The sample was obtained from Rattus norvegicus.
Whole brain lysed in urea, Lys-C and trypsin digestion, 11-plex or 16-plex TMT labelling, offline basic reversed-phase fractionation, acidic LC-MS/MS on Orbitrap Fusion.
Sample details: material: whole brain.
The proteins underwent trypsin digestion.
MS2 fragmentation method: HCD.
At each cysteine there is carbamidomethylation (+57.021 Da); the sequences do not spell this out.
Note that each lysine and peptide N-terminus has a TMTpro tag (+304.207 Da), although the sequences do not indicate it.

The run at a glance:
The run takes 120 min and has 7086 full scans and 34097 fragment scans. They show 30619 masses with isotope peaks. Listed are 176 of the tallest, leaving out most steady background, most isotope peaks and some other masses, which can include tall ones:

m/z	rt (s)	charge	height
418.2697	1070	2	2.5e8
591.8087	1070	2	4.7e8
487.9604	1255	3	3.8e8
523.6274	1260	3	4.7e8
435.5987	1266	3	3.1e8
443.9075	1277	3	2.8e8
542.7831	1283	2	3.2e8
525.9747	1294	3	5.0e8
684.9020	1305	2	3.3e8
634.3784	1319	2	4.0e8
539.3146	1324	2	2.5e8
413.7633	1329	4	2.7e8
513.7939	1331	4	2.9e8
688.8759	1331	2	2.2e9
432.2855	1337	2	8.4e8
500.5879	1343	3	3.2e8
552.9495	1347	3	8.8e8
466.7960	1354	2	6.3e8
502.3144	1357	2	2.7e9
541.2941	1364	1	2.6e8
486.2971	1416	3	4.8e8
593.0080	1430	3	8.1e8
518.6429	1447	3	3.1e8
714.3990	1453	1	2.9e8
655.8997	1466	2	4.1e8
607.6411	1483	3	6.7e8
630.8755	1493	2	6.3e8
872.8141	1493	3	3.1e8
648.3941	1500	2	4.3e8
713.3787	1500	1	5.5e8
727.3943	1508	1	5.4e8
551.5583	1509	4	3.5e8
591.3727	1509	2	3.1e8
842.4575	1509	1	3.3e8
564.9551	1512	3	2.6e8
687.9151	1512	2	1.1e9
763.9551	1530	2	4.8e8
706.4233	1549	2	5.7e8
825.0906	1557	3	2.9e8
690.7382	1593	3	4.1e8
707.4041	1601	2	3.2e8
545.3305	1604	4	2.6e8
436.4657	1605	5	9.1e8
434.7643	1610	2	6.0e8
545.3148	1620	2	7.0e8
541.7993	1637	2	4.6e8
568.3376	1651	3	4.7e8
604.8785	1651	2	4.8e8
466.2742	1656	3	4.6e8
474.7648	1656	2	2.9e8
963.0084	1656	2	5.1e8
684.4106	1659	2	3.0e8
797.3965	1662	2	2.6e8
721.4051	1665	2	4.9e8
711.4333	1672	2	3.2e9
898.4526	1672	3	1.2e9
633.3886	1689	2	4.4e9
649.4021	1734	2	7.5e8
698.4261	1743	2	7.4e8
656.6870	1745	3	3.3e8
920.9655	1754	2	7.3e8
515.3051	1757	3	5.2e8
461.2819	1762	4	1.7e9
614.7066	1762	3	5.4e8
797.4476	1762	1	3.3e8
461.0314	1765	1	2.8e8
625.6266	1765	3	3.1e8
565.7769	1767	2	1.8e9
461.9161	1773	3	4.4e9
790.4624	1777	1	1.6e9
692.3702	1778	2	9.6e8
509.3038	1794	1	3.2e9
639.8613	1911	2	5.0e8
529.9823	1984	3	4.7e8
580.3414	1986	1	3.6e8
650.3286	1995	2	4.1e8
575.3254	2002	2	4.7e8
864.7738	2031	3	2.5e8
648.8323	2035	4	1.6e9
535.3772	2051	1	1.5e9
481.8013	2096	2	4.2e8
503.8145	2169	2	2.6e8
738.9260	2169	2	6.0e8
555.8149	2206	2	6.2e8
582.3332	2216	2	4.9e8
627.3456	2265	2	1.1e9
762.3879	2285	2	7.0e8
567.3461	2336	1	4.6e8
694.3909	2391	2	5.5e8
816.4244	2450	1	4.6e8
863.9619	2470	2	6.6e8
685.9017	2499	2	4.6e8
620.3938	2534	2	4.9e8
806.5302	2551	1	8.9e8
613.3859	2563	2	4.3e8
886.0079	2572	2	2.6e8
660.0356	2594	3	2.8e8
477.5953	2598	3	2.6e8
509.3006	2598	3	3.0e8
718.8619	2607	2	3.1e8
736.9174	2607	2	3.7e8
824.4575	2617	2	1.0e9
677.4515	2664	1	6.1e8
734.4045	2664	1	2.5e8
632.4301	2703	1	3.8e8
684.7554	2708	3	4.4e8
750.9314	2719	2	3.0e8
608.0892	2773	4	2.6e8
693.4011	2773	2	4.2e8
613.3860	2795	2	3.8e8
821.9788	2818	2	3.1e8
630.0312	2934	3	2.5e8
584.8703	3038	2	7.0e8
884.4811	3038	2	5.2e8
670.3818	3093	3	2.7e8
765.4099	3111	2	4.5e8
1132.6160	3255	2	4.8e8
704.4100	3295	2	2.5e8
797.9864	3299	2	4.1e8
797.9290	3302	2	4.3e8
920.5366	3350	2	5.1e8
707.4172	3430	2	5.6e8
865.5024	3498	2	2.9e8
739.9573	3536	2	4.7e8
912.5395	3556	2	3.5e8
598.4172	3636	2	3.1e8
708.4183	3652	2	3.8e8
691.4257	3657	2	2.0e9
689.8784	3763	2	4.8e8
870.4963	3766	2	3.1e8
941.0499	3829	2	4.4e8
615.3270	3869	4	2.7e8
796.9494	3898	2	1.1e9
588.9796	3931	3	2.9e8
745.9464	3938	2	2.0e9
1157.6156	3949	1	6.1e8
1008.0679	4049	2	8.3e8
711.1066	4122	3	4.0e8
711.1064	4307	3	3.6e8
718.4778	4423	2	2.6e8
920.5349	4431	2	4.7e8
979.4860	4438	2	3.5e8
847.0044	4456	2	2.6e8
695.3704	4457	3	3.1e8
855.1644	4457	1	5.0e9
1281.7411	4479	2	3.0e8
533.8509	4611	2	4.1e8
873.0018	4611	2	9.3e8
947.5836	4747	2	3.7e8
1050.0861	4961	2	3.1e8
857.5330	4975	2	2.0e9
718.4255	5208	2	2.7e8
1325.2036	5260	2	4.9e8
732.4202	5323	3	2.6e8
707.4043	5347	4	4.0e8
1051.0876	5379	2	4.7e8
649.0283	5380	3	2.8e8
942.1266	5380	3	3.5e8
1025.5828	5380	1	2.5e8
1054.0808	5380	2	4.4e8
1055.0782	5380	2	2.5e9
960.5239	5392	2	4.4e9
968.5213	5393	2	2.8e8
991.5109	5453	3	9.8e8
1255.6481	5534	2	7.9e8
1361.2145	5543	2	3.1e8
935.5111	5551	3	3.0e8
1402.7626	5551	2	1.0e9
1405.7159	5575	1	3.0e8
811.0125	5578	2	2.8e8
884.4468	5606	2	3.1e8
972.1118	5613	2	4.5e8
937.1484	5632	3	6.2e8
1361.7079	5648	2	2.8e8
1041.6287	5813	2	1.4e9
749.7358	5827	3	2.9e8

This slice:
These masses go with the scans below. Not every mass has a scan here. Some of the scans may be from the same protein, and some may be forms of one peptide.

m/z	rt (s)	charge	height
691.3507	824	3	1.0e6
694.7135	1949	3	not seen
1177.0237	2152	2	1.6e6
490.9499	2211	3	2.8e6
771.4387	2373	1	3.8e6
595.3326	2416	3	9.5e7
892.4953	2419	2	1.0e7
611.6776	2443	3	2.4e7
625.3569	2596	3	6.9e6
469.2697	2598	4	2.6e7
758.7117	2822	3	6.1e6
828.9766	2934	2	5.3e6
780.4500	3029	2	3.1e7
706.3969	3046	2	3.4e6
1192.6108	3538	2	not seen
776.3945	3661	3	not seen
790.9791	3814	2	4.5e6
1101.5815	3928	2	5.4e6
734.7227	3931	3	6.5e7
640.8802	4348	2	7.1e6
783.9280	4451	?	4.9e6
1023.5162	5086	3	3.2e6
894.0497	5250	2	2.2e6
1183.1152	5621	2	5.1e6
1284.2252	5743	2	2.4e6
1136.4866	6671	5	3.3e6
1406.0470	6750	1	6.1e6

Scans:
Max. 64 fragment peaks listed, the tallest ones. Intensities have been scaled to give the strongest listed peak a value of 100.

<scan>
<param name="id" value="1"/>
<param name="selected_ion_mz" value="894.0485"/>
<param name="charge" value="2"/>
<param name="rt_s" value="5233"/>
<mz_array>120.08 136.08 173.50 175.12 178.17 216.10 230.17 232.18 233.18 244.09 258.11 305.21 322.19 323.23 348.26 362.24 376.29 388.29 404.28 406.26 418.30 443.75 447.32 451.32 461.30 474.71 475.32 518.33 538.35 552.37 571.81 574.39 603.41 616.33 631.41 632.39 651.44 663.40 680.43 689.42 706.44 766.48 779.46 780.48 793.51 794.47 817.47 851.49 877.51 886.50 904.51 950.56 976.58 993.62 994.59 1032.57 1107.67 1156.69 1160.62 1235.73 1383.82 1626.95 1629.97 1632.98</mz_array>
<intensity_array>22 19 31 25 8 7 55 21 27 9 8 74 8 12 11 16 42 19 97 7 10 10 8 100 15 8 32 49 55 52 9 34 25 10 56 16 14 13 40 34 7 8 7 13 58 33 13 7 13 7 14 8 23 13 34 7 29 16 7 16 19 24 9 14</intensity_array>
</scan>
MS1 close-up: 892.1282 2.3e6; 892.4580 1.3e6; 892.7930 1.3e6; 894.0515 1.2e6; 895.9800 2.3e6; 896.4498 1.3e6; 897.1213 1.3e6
Matched peaks: Imm-Y (136.08); cleaved tag (305.21); a1 (376.29); b1 (404.28); y1 (451.32); b2 (461.30); b3 (518.33); y2 (552.37); a4 (603.41); b4 (631.41); y3-NH3 (663.40); y3 (680.43); a5 (766.48); y4 (793.51); b5 (794.47); b6-H2O (877.51); b7-H2O (976.58); y6 (993.62); b7 (994.59); b8 (1107.67); y7 (1156.69); b9 (1235.73); y10 (1383.82)
Suggested sequence: VGGIYTVLQTK, 99%

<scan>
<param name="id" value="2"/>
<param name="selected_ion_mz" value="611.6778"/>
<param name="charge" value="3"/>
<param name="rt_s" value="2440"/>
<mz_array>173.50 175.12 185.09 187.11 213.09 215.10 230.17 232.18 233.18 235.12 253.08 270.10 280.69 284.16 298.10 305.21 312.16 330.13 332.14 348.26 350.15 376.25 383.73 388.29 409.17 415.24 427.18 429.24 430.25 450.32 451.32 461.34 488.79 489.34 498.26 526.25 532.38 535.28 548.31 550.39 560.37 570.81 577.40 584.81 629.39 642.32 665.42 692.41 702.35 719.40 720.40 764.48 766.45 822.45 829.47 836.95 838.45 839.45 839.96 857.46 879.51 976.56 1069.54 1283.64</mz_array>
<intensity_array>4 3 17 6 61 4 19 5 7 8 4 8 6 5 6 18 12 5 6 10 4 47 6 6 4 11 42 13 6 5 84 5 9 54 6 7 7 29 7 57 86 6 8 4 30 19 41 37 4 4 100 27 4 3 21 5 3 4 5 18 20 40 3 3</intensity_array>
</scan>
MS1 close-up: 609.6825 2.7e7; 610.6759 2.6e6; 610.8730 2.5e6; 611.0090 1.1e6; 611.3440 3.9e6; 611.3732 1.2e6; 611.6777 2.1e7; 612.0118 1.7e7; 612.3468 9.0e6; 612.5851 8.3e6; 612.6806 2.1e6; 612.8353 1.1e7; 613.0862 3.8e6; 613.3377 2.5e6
Matched peaks: int(PD-CO) (185.09); int(DV-CO) (187.11); int(PD) (213.09); int(DV) (215.10); int(HP) (235.12); int(CH-CO) (270.10); int(CH) (298.10); cleaved tag (305.21); int(PDV) (312.16); int(DVD) (330.13); a1 (348.26); int(HPD) (350.15); b1 (376.25); int(PDVD) (427.18); b5++ (429.24); y1 (451.32); a2 (461.34); y6++ (488.79); b2 (489.34); int(PDVDV) (526.25); a3 (532.38); b7++ (535.28); y7-H2O++ (548.31); y2 (550.39); b3 (560.37); b8++ (584.81); b9++ (642.32); y3 (665.42); a4 (692.41); b4 (720.40); y4 (764.48); a5 (829.47); b5-H2O (839.45); b5 (857.46); y5 (879.51); y6 (976.56); b7 (1069.54); b9 (1283.64)
Suggested sequence: ALACHPDVDVK, 99%

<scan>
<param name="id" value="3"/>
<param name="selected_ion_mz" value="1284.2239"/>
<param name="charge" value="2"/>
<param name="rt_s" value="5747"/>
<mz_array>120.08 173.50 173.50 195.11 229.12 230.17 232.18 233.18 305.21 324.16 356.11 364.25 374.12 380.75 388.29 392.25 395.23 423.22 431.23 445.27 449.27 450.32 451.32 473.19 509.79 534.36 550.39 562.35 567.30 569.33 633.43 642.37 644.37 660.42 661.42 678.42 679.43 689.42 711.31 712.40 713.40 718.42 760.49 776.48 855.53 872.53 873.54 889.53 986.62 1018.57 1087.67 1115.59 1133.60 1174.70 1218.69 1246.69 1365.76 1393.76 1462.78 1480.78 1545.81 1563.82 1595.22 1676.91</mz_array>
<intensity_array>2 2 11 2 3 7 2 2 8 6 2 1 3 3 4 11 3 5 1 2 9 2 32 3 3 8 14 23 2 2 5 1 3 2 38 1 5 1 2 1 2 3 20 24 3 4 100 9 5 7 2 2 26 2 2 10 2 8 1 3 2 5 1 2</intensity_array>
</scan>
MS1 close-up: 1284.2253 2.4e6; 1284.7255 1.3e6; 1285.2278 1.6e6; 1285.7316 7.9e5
Matched peaks: Imm-F (120.08); int(PP) (195.11); int(VE) (229.12); cleaved tag (305.21); int(PPE) (324.16); int(EED-H2O) (356.11); a1 (364.25); int(EED) (374.12); b1 (392.25); int(PPEV) (423.22); b2 (449.27); y1 (451.32); int(VEED) (473.19); a3 (534.36); y2 (550.39); b3 (562.35); a4 (633.43); b4 (661.42); y3 (679.43); b5 (760.49); y4 (776.48); y5-H2O (855.53); y5 (873.54); b6 (889.53); y6 (986.62); b7 (1018.57); y7 (1087.67); b8-H2O (1115.59); b8 (1133.60); y8 (1174.70); a9 (1218.69); b9 (1246.69); a10 (1365.76); b10 (1393.76); b11-H2O (1462.78); b11 (1480.78); b12-H2O (1563.82); b13-H2O (1676.91)
Suggested sequence: SGLVVEEDLFSTLPPEVK, 99%

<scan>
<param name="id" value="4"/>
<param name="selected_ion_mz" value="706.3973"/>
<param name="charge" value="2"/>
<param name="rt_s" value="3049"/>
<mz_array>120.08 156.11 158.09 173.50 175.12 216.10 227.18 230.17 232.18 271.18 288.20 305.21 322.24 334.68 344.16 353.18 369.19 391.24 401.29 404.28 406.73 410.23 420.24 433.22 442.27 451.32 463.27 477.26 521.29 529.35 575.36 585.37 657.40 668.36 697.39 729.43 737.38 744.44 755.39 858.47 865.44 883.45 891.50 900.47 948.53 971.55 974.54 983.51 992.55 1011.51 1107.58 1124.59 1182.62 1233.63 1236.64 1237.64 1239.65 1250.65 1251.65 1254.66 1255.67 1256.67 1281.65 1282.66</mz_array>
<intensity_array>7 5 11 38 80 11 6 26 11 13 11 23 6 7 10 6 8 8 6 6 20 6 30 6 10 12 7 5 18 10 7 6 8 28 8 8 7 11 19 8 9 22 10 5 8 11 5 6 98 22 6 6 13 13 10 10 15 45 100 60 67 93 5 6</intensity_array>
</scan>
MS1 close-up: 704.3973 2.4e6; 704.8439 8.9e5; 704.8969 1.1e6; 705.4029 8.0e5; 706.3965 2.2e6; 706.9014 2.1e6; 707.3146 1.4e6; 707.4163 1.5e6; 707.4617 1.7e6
Matched peaks: Imm-F (120.08); y1-NH3 (158.09); y1 (175.12); y2-NH3 (271.18); y2 (288.20); cleaved tag (305.21); int(SQQ) (344.16); y3 (401.29); b1 (420.24); b2 (521.29); y4 (529.35); y5 (657.40); b3 (668.36); precursor-H2O++ (697.39); b4-H2O (737.38); y6 (744.44); b4 (755.39); b5-H2O (865.44); b5 (883.45); y7 (891.50); y8-H2O (974.54); a6 (983.51); y8 (992.55); b6 (1011.51); b7 (1124.59)
Suggested sequence: DTFSQQILR, 99%

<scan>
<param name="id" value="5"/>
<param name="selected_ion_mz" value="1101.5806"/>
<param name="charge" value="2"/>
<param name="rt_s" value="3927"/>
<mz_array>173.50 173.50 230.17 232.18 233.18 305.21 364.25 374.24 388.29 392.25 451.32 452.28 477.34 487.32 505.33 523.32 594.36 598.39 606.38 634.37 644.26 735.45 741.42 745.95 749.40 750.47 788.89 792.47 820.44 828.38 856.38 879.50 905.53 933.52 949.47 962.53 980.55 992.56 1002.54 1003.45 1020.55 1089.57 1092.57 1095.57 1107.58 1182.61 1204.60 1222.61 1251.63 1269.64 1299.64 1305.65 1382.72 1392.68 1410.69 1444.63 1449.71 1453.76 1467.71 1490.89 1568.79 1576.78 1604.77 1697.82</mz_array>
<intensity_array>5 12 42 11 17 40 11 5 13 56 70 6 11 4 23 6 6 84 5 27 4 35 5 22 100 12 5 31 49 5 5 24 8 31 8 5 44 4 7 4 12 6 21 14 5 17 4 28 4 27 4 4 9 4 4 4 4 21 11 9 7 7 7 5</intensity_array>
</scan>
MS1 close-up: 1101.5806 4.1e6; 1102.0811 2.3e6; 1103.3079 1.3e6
Matched peaks: cleaved tag (305.21); a1 (364.25); b1 (392.25); y1 (451.32); a2 (477.34); b2-H2O (487.32); b2 (505.33); y2 (598.39); a3 (606.38); b3 (634.37); y3 (735.45); b4 (749.40); y4 (792.47); b5 (820.44); y5 (879.50); a6 (905.53); b6 (933.52); y6-H2O (962.53); y6 (980.55); a7 (992.56); b7-H2O (1002.54); b7 (1020.55); b8-H2O (1089.57); precursor-H2O++ (1092.57); y7 (1095.57); b8 (1107.58); y8 (1182.61); b9-H2O (1204.60); b9 (1222.61); y9-H2O (1251.63); y9 (1269.64); b10-H2O (1305.65); y10 (1382.72); b11-H2O (1392.68); b11 (1410.69); b12-H2O (1449.71); y11 (1453.76); b12 (1467.71); y12 (1568.79); a13 (1576.78); b13 (1604.77); y13 (1697.82)
Suggested sequence: SLEDALSSDTSGHFK, 99%

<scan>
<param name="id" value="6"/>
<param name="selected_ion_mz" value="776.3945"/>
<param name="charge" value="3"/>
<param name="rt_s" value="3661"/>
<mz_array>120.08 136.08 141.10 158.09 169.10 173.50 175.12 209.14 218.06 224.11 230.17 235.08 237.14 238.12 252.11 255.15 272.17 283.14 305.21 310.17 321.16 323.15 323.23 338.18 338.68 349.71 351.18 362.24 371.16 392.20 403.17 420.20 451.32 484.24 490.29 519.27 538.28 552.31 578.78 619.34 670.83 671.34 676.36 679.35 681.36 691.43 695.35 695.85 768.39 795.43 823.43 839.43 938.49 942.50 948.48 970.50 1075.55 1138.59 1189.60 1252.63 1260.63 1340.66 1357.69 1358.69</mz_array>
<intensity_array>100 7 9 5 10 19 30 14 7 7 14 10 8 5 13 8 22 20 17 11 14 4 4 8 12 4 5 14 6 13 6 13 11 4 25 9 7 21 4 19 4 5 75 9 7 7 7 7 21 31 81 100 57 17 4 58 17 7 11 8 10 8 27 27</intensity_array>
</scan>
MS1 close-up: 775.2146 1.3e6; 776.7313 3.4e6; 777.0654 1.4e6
Matched peaks: Imm-F (120.08); Imm-Y (136.08); int(PA-CO) (141.10); y1-NH3 (158.09); int(PA) (169.10); y1 (175.12); int(HV-CO) (209.14); int(NH-CO) (224.11); int(HV) (237.14); int(NH) (252.11); int(PAN) (283.14); cleaved tag (305.21); y2-NH3 (321.16); int(ANH) (323.15); y2 (338.18); int(NHV) (351.18); b1 (362.24); int(PANH) (420.20); b2 (490.29); int(PANHV) (519.27); y9++ (538.28); y4 (552.31); b3 (619.34); y12-NH3++ (670.83); y12-NH3++ isotope (671.34); b4 (676.36); y12++ (679.35); y5 (681.36); b10++ (695.35); b10++ isotope (695.85); y6 (768.39); a5 (795.43); b5 (823.43); y7 (839.43); y8 (938.49); a6 (942.50); b6 (970.50); y9 (1075.55); b8 (1138.59); y10 (1189.60); b9 (1252.63); y11 (1260.63); y12-NH3 (1340.66); y12 (1357.69); y12 isotope (1358.69)
Suggested sequence: GQEGFFPANHVASETLYR, 99%

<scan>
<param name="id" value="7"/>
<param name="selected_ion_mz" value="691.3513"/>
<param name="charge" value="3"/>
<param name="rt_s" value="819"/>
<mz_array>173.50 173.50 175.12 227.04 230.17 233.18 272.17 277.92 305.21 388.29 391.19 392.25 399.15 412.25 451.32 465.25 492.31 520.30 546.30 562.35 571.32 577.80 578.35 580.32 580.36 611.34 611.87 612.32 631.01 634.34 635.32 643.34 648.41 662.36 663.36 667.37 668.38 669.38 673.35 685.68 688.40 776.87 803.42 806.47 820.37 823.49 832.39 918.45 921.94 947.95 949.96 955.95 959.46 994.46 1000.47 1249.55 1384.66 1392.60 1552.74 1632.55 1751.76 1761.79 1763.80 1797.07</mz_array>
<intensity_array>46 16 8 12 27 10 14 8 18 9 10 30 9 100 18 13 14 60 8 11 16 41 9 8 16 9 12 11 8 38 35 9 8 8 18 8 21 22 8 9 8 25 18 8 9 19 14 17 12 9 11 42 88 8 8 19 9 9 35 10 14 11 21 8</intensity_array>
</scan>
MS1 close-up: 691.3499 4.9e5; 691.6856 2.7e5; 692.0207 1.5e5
Matched peaks: cleaved tag (305.21); b1 (392.25); int(PADD) (399.15); y4++ (412.25); y1 (451.32); a2 (492.31); b2 (520.30); y2-H2O (562.35); y7++ (577.80); y2 (580.36); y8++ (635.32); precursor-NH3+++ (685.68); b4 (688.40); y11++ (776.87); b5 (803.42); y4-NH3 (806.47); y4 (823.49); y12-NH3++ (832.39); b6 (918.45); b9 (1249.55); y9 (1384.66); y11 (1552.74)
Suggested sequence: SQPADDSEDSREK, 99%

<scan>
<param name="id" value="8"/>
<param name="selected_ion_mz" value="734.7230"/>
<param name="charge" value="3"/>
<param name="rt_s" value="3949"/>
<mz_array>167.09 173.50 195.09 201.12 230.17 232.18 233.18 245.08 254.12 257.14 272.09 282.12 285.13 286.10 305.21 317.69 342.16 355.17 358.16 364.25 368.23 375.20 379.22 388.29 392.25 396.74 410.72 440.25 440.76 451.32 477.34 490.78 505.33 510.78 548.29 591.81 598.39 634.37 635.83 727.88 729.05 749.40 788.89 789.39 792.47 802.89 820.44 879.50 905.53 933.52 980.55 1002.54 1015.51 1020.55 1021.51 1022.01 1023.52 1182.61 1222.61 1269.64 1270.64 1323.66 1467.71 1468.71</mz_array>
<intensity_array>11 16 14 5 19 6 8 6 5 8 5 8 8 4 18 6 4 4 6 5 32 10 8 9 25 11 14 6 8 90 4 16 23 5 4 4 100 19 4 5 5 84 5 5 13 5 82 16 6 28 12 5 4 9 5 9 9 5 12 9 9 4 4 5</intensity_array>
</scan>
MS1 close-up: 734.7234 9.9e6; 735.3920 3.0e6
The same neutral mass as scan 5, in a different charge state and at about the same time. The peaks in common include that scan's b12, y1, y2, y4, y5, y6, y8 and y9.
Matched peaks: int(GH-CO) (167.09); int(GH) (195.09); int(LS) (201.12); int(ED) (245.08); int(HF-CO) (257.14); int(SGH) (282.12); int(HF) (285.13); cleaved tag (305.21); int(GHF) (342.16); int(LED) (358.16); a1 (364.25); y3++ (368.23); b1 (392.25); y4++ (396.74); y5++ (440.25); y1 (451.32); a2 (477.34); y6++ (490.78); b2 (505.33); y7++ (548.29); y8++ (591.81); y2 (598.39); b3 (634.37); precursor-NH3+++ (729.05); b4 (749.40); y4 (792.47); b13++ (802.89); b5 (820.44); y5 (879.50); a6 (905.53); b6 (933.52); y6 (980.55); b7-H2O (1002.54); b7 (1020.55); y8 (1182.61); b9 (1222.61); y9 (1269.64); y9 isotope (1270.64); b10 (1323.66); b12 (1467.71); b12 isotope (1468.71)
Suggested sequence: SLEDALSSDTSGHFK, 99%

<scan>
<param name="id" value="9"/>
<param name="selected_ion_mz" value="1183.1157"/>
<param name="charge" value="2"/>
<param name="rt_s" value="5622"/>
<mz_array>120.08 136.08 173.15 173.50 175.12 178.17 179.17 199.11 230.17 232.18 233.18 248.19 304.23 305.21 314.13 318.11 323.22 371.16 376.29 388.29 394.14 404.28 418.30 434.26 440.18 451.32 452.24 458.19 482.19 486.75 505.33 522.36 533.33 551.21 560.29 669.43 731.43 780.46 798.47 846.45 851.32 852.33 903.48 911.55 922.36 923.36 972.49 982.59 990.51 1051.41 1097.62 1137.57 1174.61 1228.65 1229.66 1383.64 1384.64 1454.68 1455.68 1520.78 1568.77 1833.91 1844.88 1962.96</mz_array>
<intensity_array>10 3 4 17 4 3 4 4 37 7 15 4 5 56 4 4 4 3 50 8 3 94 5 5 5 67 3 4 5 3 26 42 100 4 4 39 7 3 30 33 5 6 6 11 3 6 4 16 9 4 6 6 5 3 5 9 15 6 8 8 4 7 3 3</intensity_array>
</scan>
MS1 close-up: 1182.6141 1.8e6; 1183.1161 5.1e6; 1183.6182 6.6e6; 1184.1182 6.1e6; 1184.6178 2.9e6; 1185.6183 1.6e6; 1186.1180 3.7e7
Matched peaks: Imm-F (120.08); int(PT) (199.11); cleaved tag (305.21); int(PTD) (314.13); int(MDA) (318.11); int(PTDG) (371.16); a1 (376.29); int(FMD) (394.14); b1 (404.28); y1 (451.32); int(PTDGS) (458.19); a2 (505.33); y2 (522.36); b2 (533.33); y3 (669.43); b4 (731.43); y4-H2O (780.46); y4 (798.47); b5 (846.45); b6 (903.48); y5 (911.55); b7-H2O (972.49); y6 (982.59); b7 (990.51); y7 (1097.62); b8 (1137.57); precursor-NH3++ (1174.61); y8 (1228.65); b10 (1383.64); b10 isotope (1384.64); b11 (1454.68); b11 isotope (1455.68)
Suggested sequence: VEPTDGSFMDAIEFAK, 99%

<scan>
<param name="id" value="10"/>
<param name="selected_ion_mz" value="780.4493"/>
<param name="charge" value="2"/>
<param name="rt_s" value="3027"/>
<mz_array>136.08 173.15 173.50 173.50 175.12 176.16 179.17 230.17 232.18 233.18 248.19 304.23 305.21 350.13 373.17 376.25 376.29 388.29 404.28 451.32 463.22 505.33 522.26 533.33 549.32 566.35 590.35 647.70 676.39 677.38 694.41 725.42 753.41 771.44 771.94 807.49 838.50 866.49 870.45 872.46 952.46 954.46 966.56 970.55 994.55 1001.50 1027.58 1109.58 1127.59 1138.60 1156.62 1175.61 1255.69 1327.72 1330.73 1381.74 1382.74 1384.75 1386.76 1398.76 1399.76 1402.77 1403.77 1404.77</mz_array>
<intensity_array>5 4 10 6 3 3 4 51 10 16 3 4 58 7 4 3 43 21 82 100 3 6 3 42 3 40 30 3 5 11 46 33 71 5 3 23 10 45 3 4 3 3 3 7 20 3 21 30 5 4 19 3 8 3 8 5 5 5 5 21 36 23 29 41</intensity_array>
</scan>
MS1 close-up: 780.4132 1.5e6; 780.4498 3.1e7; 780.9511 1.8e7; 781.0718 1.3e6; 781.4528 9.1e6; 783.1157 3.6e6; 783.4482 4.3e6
Matched peaks: Imm-Y (136.08); cleaved tag (305.21); int(EGY) (350.13); a1 (376.29); b1 (404.28); y1 (451.32); int(EGYI) (463.22); a2 (505.33); b2 (533.33); y2-NH3 (549.32); y2 (566.35); b3 (590.35); y3-H2O (676.39); y3-NH3 (677.38); y3 (694.41); a4 (725.42); b4 (753.41); precursor-H2O++ (771.44); precursor-NH3++ (771.94); y4 (807.49); a5 (838.50); b5 (866.49); a6 (966.56); y5 (970.55); b6 (994.55); y6 (1027.58); b7 (1109.58); y7-H2O (1138.60); y7 (1156.62)
Suggested sequence: VEGYIQDK, 99%

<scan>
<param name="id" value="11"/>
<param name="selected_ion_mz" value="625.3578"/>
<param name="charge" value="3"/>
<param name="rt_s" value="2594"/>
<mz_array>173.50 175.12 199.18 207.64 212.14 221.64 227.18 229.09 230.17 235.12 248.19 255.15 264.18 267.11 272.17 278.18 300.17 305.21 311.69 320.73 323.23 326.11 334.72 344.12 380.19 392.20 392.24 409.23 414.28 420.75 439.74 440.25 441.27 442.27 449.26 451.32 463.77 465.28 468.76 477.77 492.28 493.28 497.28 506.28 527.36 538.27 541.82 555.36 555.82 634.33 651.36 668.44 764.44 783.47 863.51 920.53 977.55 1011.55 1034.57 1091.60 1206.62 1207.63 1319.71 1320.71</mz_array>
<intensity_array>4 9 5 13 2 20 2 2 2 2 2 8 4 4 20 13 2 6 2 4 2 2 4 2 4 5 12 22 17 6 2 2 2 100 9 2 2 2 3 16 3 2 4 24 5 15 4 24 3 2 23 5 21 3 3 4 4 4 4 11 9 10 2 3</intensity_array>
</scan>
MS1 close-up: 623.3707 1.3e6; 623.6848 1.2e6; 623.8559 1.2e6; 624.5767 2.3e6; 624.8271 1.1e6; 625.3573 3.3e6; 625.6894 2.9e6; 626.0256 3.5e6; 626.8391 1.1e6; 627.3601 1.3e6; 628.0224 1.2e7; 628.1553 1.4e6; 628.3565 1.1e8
Matched peaks: y1 (175.12); int(IL-CO) (199.18); b1++ (221.64); int(IL) (227.18); int(GGGG) (229.09); int(HP) (235.12); y2-NH3 (255.15); int(EH) (267.11); y2 (272.17); b2++ (278.18); cleaved tag (305.21); b3++ (334.72); int(IEH) (380.19); y3-NH3 (392.20); b4++ (392.24); y3 (409.23); a1 (414.28); b5++ (420.75); b6-H2O++ (440.25); b1 (442.27); b6++ (449.26); b7-H2O++ (468.76); b7++ (477.77); int(IIEH) (493.28); b8-H2O++ (497.28); b8++ (506.28); a2 (527.36); y4 (538.27); b2 (555.36); b9++ (555.82); y5-NH3 (634.33); y5 (651.36); b3 (668.44); y6 (764.44); b4 (783.47); y7 (863.51); y8 (920.53); y9 (977.55); b8 (1011.55); y10 (1034.57); y11 (1091.60); y12 (1206.62); y12 isotope (1207.63); y13 (1319.71); y13 isotope (1320.71)
Suggested sequence: HILDGGGGVIIEHPR, 99%

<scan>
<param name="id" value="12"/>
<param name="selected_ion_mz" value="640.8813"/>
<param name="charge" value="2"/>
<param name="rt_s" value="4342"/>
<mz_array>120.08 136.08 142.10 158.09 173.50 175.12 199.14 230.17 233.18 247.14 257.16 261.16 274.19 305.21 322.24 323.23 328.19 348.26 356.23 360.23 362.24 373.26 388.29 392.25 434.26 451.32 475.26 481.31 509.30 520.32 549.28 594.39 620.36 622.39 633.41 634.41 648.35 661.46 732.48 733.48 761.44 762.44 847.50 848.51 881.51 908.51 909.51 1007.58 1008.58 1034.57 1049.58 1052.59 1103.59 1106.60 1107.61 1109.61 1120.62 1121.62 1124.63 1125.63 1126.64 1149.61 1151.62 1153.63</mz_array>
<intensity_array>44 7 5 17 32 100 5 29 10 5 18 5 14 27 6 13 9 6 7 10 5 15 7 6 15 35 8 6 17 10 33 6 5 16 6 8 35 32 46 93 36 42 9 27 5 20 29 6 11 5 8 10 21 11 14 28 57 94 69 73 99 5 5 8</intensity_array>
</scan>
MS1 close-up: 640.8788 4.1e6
Matched peaks: Imm-F (120.08); y1-NH3 (158.09); y1 (175.12); y2-NH3 (257.16); y2 (274.19); cleaved tag (305.21); int(DVL) (328.19); y3-NH3 (356.23); int(VLF) (360.23); y3 (373.26); b1 (434.26); int(DVLF) (475.26); y4 (520.32); b2 (549.28); a3 (620.36); y5 (633.41); b3 (648.35); y6 (732.48); b4 (761.44); y7 (847.50); b5 (908.51); b6 (1007.58)
Suggested sequence: EDVLFVVR, 99%

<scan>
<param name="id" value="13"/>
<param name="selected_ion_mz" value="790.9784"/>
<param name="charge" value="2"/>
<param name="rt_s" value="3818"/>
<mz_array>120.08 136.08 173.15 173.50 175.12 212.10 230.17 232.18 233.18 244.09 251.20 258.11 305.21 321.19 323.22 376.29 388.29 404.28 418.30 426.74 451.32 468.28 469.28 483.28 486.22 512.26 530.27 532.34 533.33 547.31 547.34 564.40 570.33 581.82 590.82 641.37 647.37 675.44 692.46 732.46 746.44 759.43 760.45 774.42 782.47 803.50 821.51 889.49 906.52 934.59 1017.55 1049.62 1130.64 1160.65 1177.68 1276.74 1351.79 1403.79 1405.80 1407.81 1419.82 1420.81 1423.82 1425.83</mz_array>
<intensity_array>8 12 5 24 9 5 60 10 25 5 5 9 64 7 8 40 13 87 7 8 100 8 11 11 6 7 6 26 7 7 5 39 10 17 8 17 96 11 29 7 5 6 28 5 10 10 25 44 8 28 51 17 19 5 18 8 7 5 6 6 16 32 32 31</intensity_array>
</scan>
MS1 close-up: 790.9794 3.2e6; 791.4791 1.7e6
Matched peaks: int(QD) (244.09); int(EQ) (258.11); cleaved tag (305.21); a1 (376.29); b1 (404.28); y1 (451.32); int(QDIE) (486.22); b2 (532.34); y2 (564.40); b3 (647.37); y3-NH3 (675.44); y3 (692.46); a4 (732.46); b4 (760.45); precursor-NH3++ (782.47); y4-H2O (803.50); y4 (821.51); b5 (889.49); y5 (934.59); b6 (1017.55); y6 (1049.62); b7 (1130.64); y7-NH3 (1160.65); y7 (1177.68)
Suggested sequence: VQDIEQLK, 99%

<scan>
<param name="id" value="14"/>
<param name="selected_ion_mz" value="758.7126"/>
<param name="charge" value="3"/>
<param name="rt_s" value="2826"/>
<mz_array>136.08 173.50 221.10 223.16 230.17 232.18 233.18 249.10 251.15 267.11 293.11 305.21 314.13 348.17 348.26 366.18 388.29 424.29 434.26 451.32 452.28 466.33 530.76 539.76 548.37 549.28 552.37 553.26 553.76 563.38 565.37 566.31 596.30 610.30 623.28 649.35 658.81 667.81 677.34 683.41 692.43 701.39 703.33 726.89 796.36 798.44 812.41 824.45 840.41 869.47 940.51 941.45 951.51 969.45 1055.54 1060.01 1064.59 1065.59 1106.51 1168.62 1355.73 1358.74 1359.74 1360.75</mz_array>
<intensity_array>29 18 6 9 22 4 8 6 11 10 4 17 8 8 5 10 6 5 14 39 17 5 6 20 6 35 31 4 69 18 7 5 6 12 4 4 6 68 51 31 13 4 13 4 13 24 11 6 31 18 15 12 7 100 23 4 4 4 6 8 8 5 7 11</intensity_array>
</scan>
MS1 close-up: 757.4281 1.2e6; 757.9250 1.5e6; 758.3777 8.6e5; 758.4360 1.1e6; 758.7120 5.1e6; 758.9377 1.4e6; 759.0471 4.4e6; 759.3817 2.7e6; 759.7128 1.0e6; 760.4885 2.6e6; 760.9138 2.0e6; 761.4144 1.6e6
Matched peaks: Imm-Y (136.08); int(HL-CO) (223.16); int(EH-H2O) (249.10); int(HL) (251.15); int(EH) (267.11); int(YE) (293.11); cleaved tag (305.21); int(HLD) (366.18); b1 (434.26); y1 (451.32); b2 (549.28); y2 (552.37); b6++ (553.76); b7++ (610.30); a3 (649.35); b8-H2O++ (658.81); b8++ (667.81); b3 (677.34); y3 (683.41); b9++ (703.33); b11++ (796.36); y4 (798.44); a4 (812.41); b4 (840.41); y5 (869.47); y6 (940.51); a5 (941.45); b5 (969.45); y7 (1055.54); b6 (1106.51); y8 (1168.62)
Suggested sequence: EDQYEHLDAADMTK, 99%

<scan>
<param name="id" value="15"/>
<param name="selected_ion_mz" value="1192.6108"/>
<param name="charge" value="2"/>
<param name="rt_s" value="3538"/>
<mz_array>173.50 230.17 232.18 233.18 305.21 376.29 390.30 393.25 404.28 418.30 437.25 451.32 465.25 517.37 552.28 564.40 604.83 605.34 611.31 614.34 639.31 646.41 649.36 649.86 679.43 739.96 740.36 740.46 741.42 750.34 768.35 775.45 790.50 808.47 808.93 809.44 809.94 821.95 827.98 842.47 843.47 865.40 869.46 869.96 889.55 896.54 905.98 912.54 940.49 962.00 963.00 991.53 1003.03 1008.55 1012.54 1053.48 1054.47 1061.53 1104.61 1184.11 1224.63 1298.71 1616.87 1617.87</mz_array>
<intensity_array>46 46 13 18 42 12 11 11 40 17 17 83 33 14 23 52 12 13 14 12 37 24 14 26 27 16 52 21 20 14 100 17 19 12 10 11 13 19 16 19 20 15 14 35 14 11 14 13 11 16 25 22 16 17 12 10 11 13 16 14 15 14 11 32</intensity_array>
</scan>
Matched peaks: cleaved tag (305.21); int(PPVV) (393.25); a1 (437.25); y1 (451.32); b1 (465.25); b2 (552.28); y2 (564.40); a3 (611.31); b3 (639.31); y3 (679.43); a4 (740.36); b4-H2O (750.34); b4 (768.35); y4 (808.47); y12++ (808.93); y12++ isotope (809.44); y12++ 2nd isotope (809.94); b5 (865.40); y6-NH3 (991.53); y6 (1008.55); b7 (1061.53); precursor-NH3++ (1184.11); y8 (1224.63); y12 (1616.87)
Suggested sequence: CSSEPPVVTDEAEDLK, 99%

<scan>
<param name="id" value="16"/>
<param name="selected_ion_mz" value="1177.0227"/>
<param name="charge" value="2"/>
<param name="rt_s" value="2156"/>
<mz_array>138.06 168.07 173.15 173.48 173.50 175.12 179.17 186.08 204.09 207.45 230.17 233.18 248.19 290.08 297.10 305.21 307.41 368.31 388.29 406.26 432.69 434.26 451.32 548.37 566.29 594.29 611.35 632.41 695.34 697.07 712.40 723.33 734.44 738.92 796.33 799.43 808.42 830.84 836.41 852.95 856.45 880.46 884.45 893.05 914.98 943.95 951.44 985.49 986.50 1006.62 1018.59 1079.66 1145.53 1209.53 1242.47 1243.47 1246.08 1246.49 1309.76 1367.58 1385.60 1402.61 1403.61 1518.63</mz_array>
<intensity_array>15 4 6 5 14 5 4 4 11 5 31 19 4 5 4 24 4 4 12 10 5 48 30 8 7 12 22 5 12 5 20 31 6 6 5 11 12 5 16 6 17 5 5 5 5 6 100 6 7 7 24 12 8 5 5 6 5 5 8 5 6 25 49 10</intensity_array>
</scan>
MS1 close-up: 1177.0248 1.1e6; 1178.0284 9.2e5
Matched peaks: int(CE) (290.08); cleaved tag (305.21); a1 (406.26); b1 (434.26); y1 (451.32); a2 (566.29); b2 (594.29); y2 (611.35); a3 (695.34); y3 (712.40); b3 (723.33); y4 (799.43); a4 (808.42); b4 (836.41); y5 (856.45); b5 (951.44); y6 (985.49); y6 isotope (986.50); y7 (1145.53); y9 (1402.61)
Suggested sequence: ECELDPCCEGSTCK, 99%

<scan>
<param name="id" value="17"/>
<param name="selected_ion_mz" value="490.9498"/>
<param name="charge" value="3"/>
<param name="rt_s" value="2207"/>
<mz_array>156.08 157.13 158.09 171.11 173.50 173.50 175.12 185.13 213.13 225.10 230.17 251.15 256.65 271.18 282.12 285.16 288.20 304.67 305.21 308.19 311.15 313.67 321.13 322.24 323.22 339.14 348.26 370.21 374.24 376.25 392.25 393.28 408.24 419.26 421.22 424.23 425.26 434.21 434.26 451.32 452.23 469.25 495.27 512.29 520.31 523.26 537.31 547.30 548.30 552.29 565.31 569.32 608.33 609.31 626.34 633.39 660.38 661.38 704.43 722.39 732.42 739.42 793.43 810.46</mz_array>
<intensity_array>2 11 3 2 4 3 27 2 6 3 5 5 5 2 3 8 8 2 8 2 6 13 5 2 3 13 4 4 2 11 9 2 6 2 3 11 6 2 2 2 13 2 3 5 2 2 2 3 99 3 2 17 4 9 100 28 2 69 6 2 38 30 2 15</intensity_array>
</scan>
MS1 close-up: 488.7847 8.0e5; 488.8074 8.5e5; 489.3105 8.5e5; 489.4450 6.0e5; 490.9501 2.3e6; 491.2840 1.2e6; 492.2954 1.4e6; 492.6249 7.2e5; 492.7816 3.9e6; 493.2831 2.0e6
Matched peaks: int(LA-CO) (157.13); y1-NH3 (158.09); int(GL) (171.11); y1 (175.12); int(LA) (185.13); y3++ (213.13); int(SH) (225.10); int(HL) (251.15); y4++ (256.65); y2-NH3 (271.18); int(GSH) (282.12); y5++ (285.16); y2 (288.20); y6-H2O++ (304.67); cleaved tag (305.21); y6++ (313.67); int(GGSH) (339.14); a1 (348.26); y7++ (370.21); b1 (376.25); y3-NH3 (408.24); y3 (425.26); y4-NH3 (495.27); y4 (512.29); a3 (520.31); b3 (548.30); y5-NH3 (552.29); y5 (569.32); y6-H2O (608.33); y6-NH3 (609.31); y6 (626.34); a4 (633.39); b4 (661.38); a5 (704.43); y7-NH3 (722.39); b5 (732.42); y7 (739.42); y8-NH3 (793.43); y8 (810.46)
Suggested sequence: ADGLALGGSHLR, 99%

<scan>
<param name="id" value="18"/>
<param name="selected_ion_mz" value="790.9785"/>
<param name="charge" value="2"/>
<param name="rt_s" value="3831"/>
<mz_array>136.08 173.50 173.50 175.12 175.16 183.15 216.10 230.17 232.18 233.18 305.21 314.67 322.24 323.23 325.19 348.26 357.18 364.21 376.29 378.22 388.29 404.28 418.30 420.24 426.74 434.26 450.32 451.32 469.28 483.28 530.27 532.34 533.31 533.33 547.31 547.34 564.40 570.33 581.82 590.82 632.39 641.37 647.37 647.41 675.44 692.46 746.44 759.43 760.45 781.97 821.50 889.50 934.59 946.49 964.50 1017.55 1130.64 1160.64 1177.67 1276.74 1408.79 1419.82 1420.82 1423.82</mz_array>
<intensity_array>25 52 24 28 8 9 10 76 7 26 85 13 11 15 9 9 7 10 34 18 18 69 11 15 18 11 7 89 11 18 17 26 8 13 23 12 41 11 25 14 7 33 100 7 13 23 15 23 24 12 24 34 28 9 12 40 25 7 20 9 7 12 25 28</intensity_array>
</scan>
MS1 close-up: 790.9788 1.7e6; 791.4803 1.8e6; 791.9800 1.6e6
Same precursor as scan 13 and at about the same time. Recurring here: scan 13's b6, b7, y1, y2, y3, y4, y5 and y7.
Matched peaks: cleaved tag (305.21); int(QDI) (357.18); a1 (376.29); b1 (404.28); y1 (451.32); b2 (532.34); y2 (564.40); b3 (647.37); y3-NH3 (675.44); y3 (692.46); b4 (760.45); precursor-H2O++ (781.97); y4 (821.50); b5 (889.50); y5 (934.59); b6 (1017.55); b7 (1130.64); y7-NH3 (1160.64); y7 (1177.67)
Suggested sequence: VQDIEQLK, 99%

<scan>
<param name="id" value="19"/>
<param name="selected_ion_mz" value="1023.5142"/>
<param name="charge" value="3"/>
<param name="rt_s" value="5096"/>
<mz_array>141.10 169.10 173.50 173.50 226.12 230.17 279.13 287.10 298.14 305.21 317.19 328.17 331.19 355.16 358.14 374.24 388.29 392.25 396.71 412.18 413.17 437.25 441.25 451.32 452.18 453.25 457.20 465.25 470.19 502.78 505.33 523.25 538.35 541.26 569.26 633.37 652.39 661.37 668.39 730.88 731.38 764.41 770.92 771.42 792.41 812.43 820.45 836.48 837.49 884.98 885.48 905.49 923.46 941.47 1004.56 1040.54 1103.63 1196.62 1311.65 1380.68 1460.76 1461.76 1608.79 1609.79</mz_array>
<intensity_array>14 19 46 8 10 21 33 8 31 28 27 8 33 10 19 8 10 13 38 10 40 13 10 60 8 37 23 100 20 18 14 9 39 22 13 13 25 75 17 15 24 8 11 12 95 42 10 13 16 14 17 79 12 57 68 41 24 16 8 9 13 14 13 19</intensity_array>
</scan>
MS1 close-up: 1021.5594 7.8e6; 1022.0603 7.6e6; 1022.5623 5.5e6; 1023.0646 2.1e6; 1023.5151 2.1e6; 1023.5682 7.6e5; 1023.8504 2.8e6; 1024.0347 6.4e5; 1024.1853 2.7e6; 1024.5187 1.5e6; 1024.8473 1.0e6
Matched peaks: int(AP-CO) (141.10); int(AP) (169.10); int(GDN) (287.10); int(PAE) (298.14); cleaved tag (305.21); int(PVM) (328.17); int(GDNA) (358.14); int(PAED) (413.17); a1 (437.25); int(PVML) (441.25); y1 (451.32); b1 (465.25); int(PAEDG) (470.19); y2 (538.35); int(PAEDGV) (569.26); a3 (633.37); y3 (652.39); b3 (661.37); a4 (764.41); b4 (792.41); y4 (812.43); b5 (905.49); y5-H2O (923.46); y5 (941.47); b6 (1004.56); y6 (1040.54); b7 (1103.63); y8 (1196.62); y9 (1311.65); b11 (1460.76); b11 isotope (1461.76); y12 (1608.79); y12 isotope (1609.79)
Suggested sequence: CPVMLVVGDNAPAEDGVVECNSK, 99%

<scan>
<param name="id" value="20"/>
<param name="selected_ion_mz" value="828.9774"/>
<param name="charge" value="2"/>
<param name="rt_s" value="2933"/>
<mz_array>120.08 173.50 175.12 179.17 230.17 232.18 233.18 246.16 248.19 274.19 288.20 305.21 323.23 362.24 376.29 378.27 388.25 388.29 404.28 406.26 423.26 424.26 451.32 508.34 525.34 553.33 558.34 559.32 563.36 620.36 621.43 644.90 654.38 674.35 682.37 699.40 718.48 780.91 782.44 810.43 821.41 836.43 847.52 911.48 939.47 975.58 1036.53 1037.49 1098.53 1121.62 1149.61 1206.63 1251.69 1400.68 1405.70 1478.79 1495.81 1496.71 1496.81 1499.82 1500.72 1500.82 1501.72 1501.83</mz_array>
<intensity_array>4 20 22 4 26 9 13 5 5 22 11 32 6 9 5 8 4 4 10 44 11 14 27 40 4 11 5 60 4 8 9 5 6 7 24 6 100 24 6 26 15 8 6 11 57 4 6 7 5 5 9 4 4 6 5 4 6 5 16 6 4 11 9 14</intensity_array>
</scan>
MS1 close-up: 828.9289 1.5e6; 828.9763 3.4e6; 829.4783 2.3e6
Matched peaks: Imm-F (120.08); cleaved tag (305.21); a1 (378.27); b1 (406.26); y5++ (424.26); y1 (451.32); y2 (508.34); a2 (525.34); b2 (553.33); y3 (621.43); a3 (654.38); b3 (682.37); y4 (718.48); a4 (782.44); b4 (810.43); y5 (847.52); a5 (911.48); b5 (939.47); y6 (975.58); b6 (1036.53); a7 (1121.62); b7 (1149.61); b8 (1206.63); y8 (1251.69)
Suggested sequence: TFEQEPLGK, 99%

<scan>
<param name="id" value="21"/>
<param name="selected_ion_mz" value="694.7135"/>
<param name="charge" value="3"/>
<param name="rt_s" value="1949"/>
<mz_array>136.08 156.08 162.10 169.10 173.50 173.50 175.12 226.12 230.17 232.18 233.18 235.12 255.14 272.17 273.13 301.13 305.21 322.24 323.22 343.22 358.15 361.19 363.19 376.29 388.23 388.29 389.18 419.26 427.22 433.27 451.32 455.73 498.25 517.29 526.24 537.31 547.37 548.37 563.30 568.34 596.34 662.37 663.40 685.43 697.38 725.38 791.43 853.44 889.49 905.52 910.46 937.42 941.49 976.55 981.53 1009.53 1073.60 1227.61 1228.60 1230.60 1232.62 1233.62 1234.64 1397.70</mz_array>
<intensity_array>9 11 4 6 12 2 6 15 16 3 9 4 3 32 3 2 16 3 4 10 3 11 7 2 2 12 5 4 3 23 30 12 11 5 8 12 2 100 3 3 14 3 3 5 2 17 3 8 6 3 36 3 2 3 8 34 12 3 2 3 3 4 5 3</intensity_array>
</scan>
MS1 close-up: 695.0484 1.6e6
Matched peaks: Imm-Y (136.08); int(PA) (169.10); int(PAG) (226.12); int(HP) (235.12); int(YH-CO) (273.13); int(YH) (301.13); cleaved tag (305.21); y3++ (343.22); int(GYH) (358.15); int(PAGY) (389.18); b1 (433.27); y1 (451.32); int(PAGYH) (526.24); y7++ (537.31); y2 (548.37); a2 (568.34); b2 (596.34); y3 (685.43); a3 (697.38); b3 (725.38); b4 (853.44); y5 (905.52); b5 (910.46); y6 (976.55); a6 (981.53); b6 (1009.53); y7 (1073.60); b9 (1234.64); b10 (1397.70)
Suggested sequence: QYEQGVPAGYHPK, 99%

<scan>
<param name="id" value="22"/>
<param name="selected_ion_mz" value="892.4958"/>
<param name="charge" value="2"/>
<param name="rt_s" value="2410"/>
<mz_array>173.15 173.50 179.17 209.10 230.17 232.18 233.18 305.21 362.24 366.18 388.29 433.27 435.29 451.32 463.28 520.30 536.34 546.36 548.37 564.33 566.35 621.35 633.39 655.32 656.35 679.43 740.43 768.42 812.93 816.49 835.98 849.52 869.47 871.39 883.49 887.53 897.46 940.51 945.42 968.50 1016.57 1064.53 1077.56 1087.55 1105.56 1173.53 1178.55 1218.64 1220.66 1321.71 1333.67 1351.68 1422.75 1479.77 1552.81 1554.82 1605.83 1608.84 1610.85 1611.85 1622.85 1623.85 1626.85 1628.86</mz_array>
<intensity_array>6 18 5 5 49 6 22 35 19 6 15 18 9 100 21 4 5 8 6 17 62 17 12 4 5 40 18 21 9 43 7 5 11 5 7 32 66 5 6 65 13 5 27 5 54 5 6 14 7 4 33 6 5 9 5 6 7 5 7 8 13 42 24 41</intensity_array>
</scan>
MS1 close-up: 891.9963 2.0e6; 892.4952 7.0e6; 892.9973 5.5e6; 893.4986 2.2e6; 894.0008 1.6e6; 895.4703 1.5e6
Matched peaks: int(AH) (209.10); cleaved tag (305.21); b1 (362.24); int(HID) (366.18); a2 (435.29); y1 (451.32); b2 (463.28); a3 (536.34); b3 (564.33); y2 (566.35); b4 (621.35); y3 (679.43); a5 (740.43); b5 (768.42); y4 (816.49); a6 (869.47); precursor-H2O++ (883.49); y5 (887.53); b6 (897.46); a7 (940.51); b7 (968.50); y6 (1016.57); a8 (1077.56); b8-H2O (1087.55); b8 (1105.56); b9 (1218.64); y8 (1220.66); y9 (1321.71); b10 (1333.67); y10 (1422.75)
Suggested sequence: GTTGFEAHIDK, 99%

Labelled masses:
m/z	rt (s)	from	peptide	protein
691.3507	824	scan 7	SQPADDSEDSREK	Ahi1
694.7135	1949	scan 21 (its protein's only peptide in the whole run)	QYEQGVPAGYHPK	Rbck1 (rests on one peptide)
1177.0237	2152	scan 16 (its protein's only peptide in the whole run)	ECELDPCCEGSTCK	Adam9 (rests on one peptide)
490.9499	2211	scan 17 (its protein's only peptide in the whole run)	ADGLALGGSHLR	Raver1 (rests on one peptide)
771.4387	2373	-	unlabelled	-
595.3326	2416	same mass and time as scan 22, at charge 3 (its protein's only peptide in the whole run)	GTTGFEAHIDK	Gad2 (rests on one peptide)
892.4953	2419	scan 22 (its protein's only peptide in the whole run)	GTTGFEAHIDK	Gad2 (rests on one peptide)
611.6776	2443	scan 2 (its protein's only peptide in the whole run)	ALACHPDVDVK	Armc10 (rests on one peptide)
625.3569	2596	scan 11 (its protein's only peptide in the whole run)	HILDGGGGVIIEHPR	Fam171b (rests on one peptide)
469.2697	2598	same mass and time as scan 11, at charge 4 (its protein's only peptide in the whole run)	HILDGGGGVIIEHPR	Fam171b (rests on one peptide)
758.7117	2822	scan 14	EDQYEHLDAADMTK	Hspa4
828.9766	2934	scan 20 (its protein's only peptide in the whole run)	TFEQEPLGK	Unc5c (rests on one peptide)
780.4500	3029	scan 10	VEGYIQDK	Osbpl1a
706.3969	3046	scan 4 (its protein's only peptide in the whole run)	DTFSQQILR	Ipo13 (rests on one peptide)
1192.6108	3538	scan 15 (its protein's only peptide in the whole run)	CSSEPPVVTDEAEDLK	Mon2 (rests on one peptide)
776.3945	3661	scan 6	GQEGFFPANHVASETLYR	Ahi1
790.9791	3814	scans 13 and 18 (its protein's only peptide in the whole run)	VQDIEQLK	Pds5b (rests on one peptide)
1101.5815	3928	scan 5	SLEDALSSDTSGHFK	Anxa6
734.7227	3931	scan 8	SLEDALSSDTSGHFK	Anxa6
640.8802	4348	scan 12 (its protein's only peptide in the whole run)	EDVLFVVR	Sorcs2 (rests on one peptide)
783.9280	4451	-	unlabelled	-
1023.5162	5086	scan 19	CPVMLVVGDNAPAEDGVVECNSK	Ndrg4
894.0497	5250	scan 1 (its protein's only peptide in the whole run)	VGGIYTVLQTK	Gys1 (rests on one peptide)
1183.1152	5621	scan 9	VEPTDGSFMDAIEFAK	Adhfe1
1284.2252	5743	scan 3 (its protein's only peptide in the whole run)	SGLVVEEDLFSTLPPEVK	Lrrc8a (rests on one peptide)
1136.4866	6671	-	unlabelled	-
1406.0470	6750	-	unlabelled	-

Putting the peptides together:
- Scans 6 and 7: 2 peptides of Jouberin (Ahi1, Q6DTM3). These scans cover residues 20-32 and 948-965 of its 1047 residues.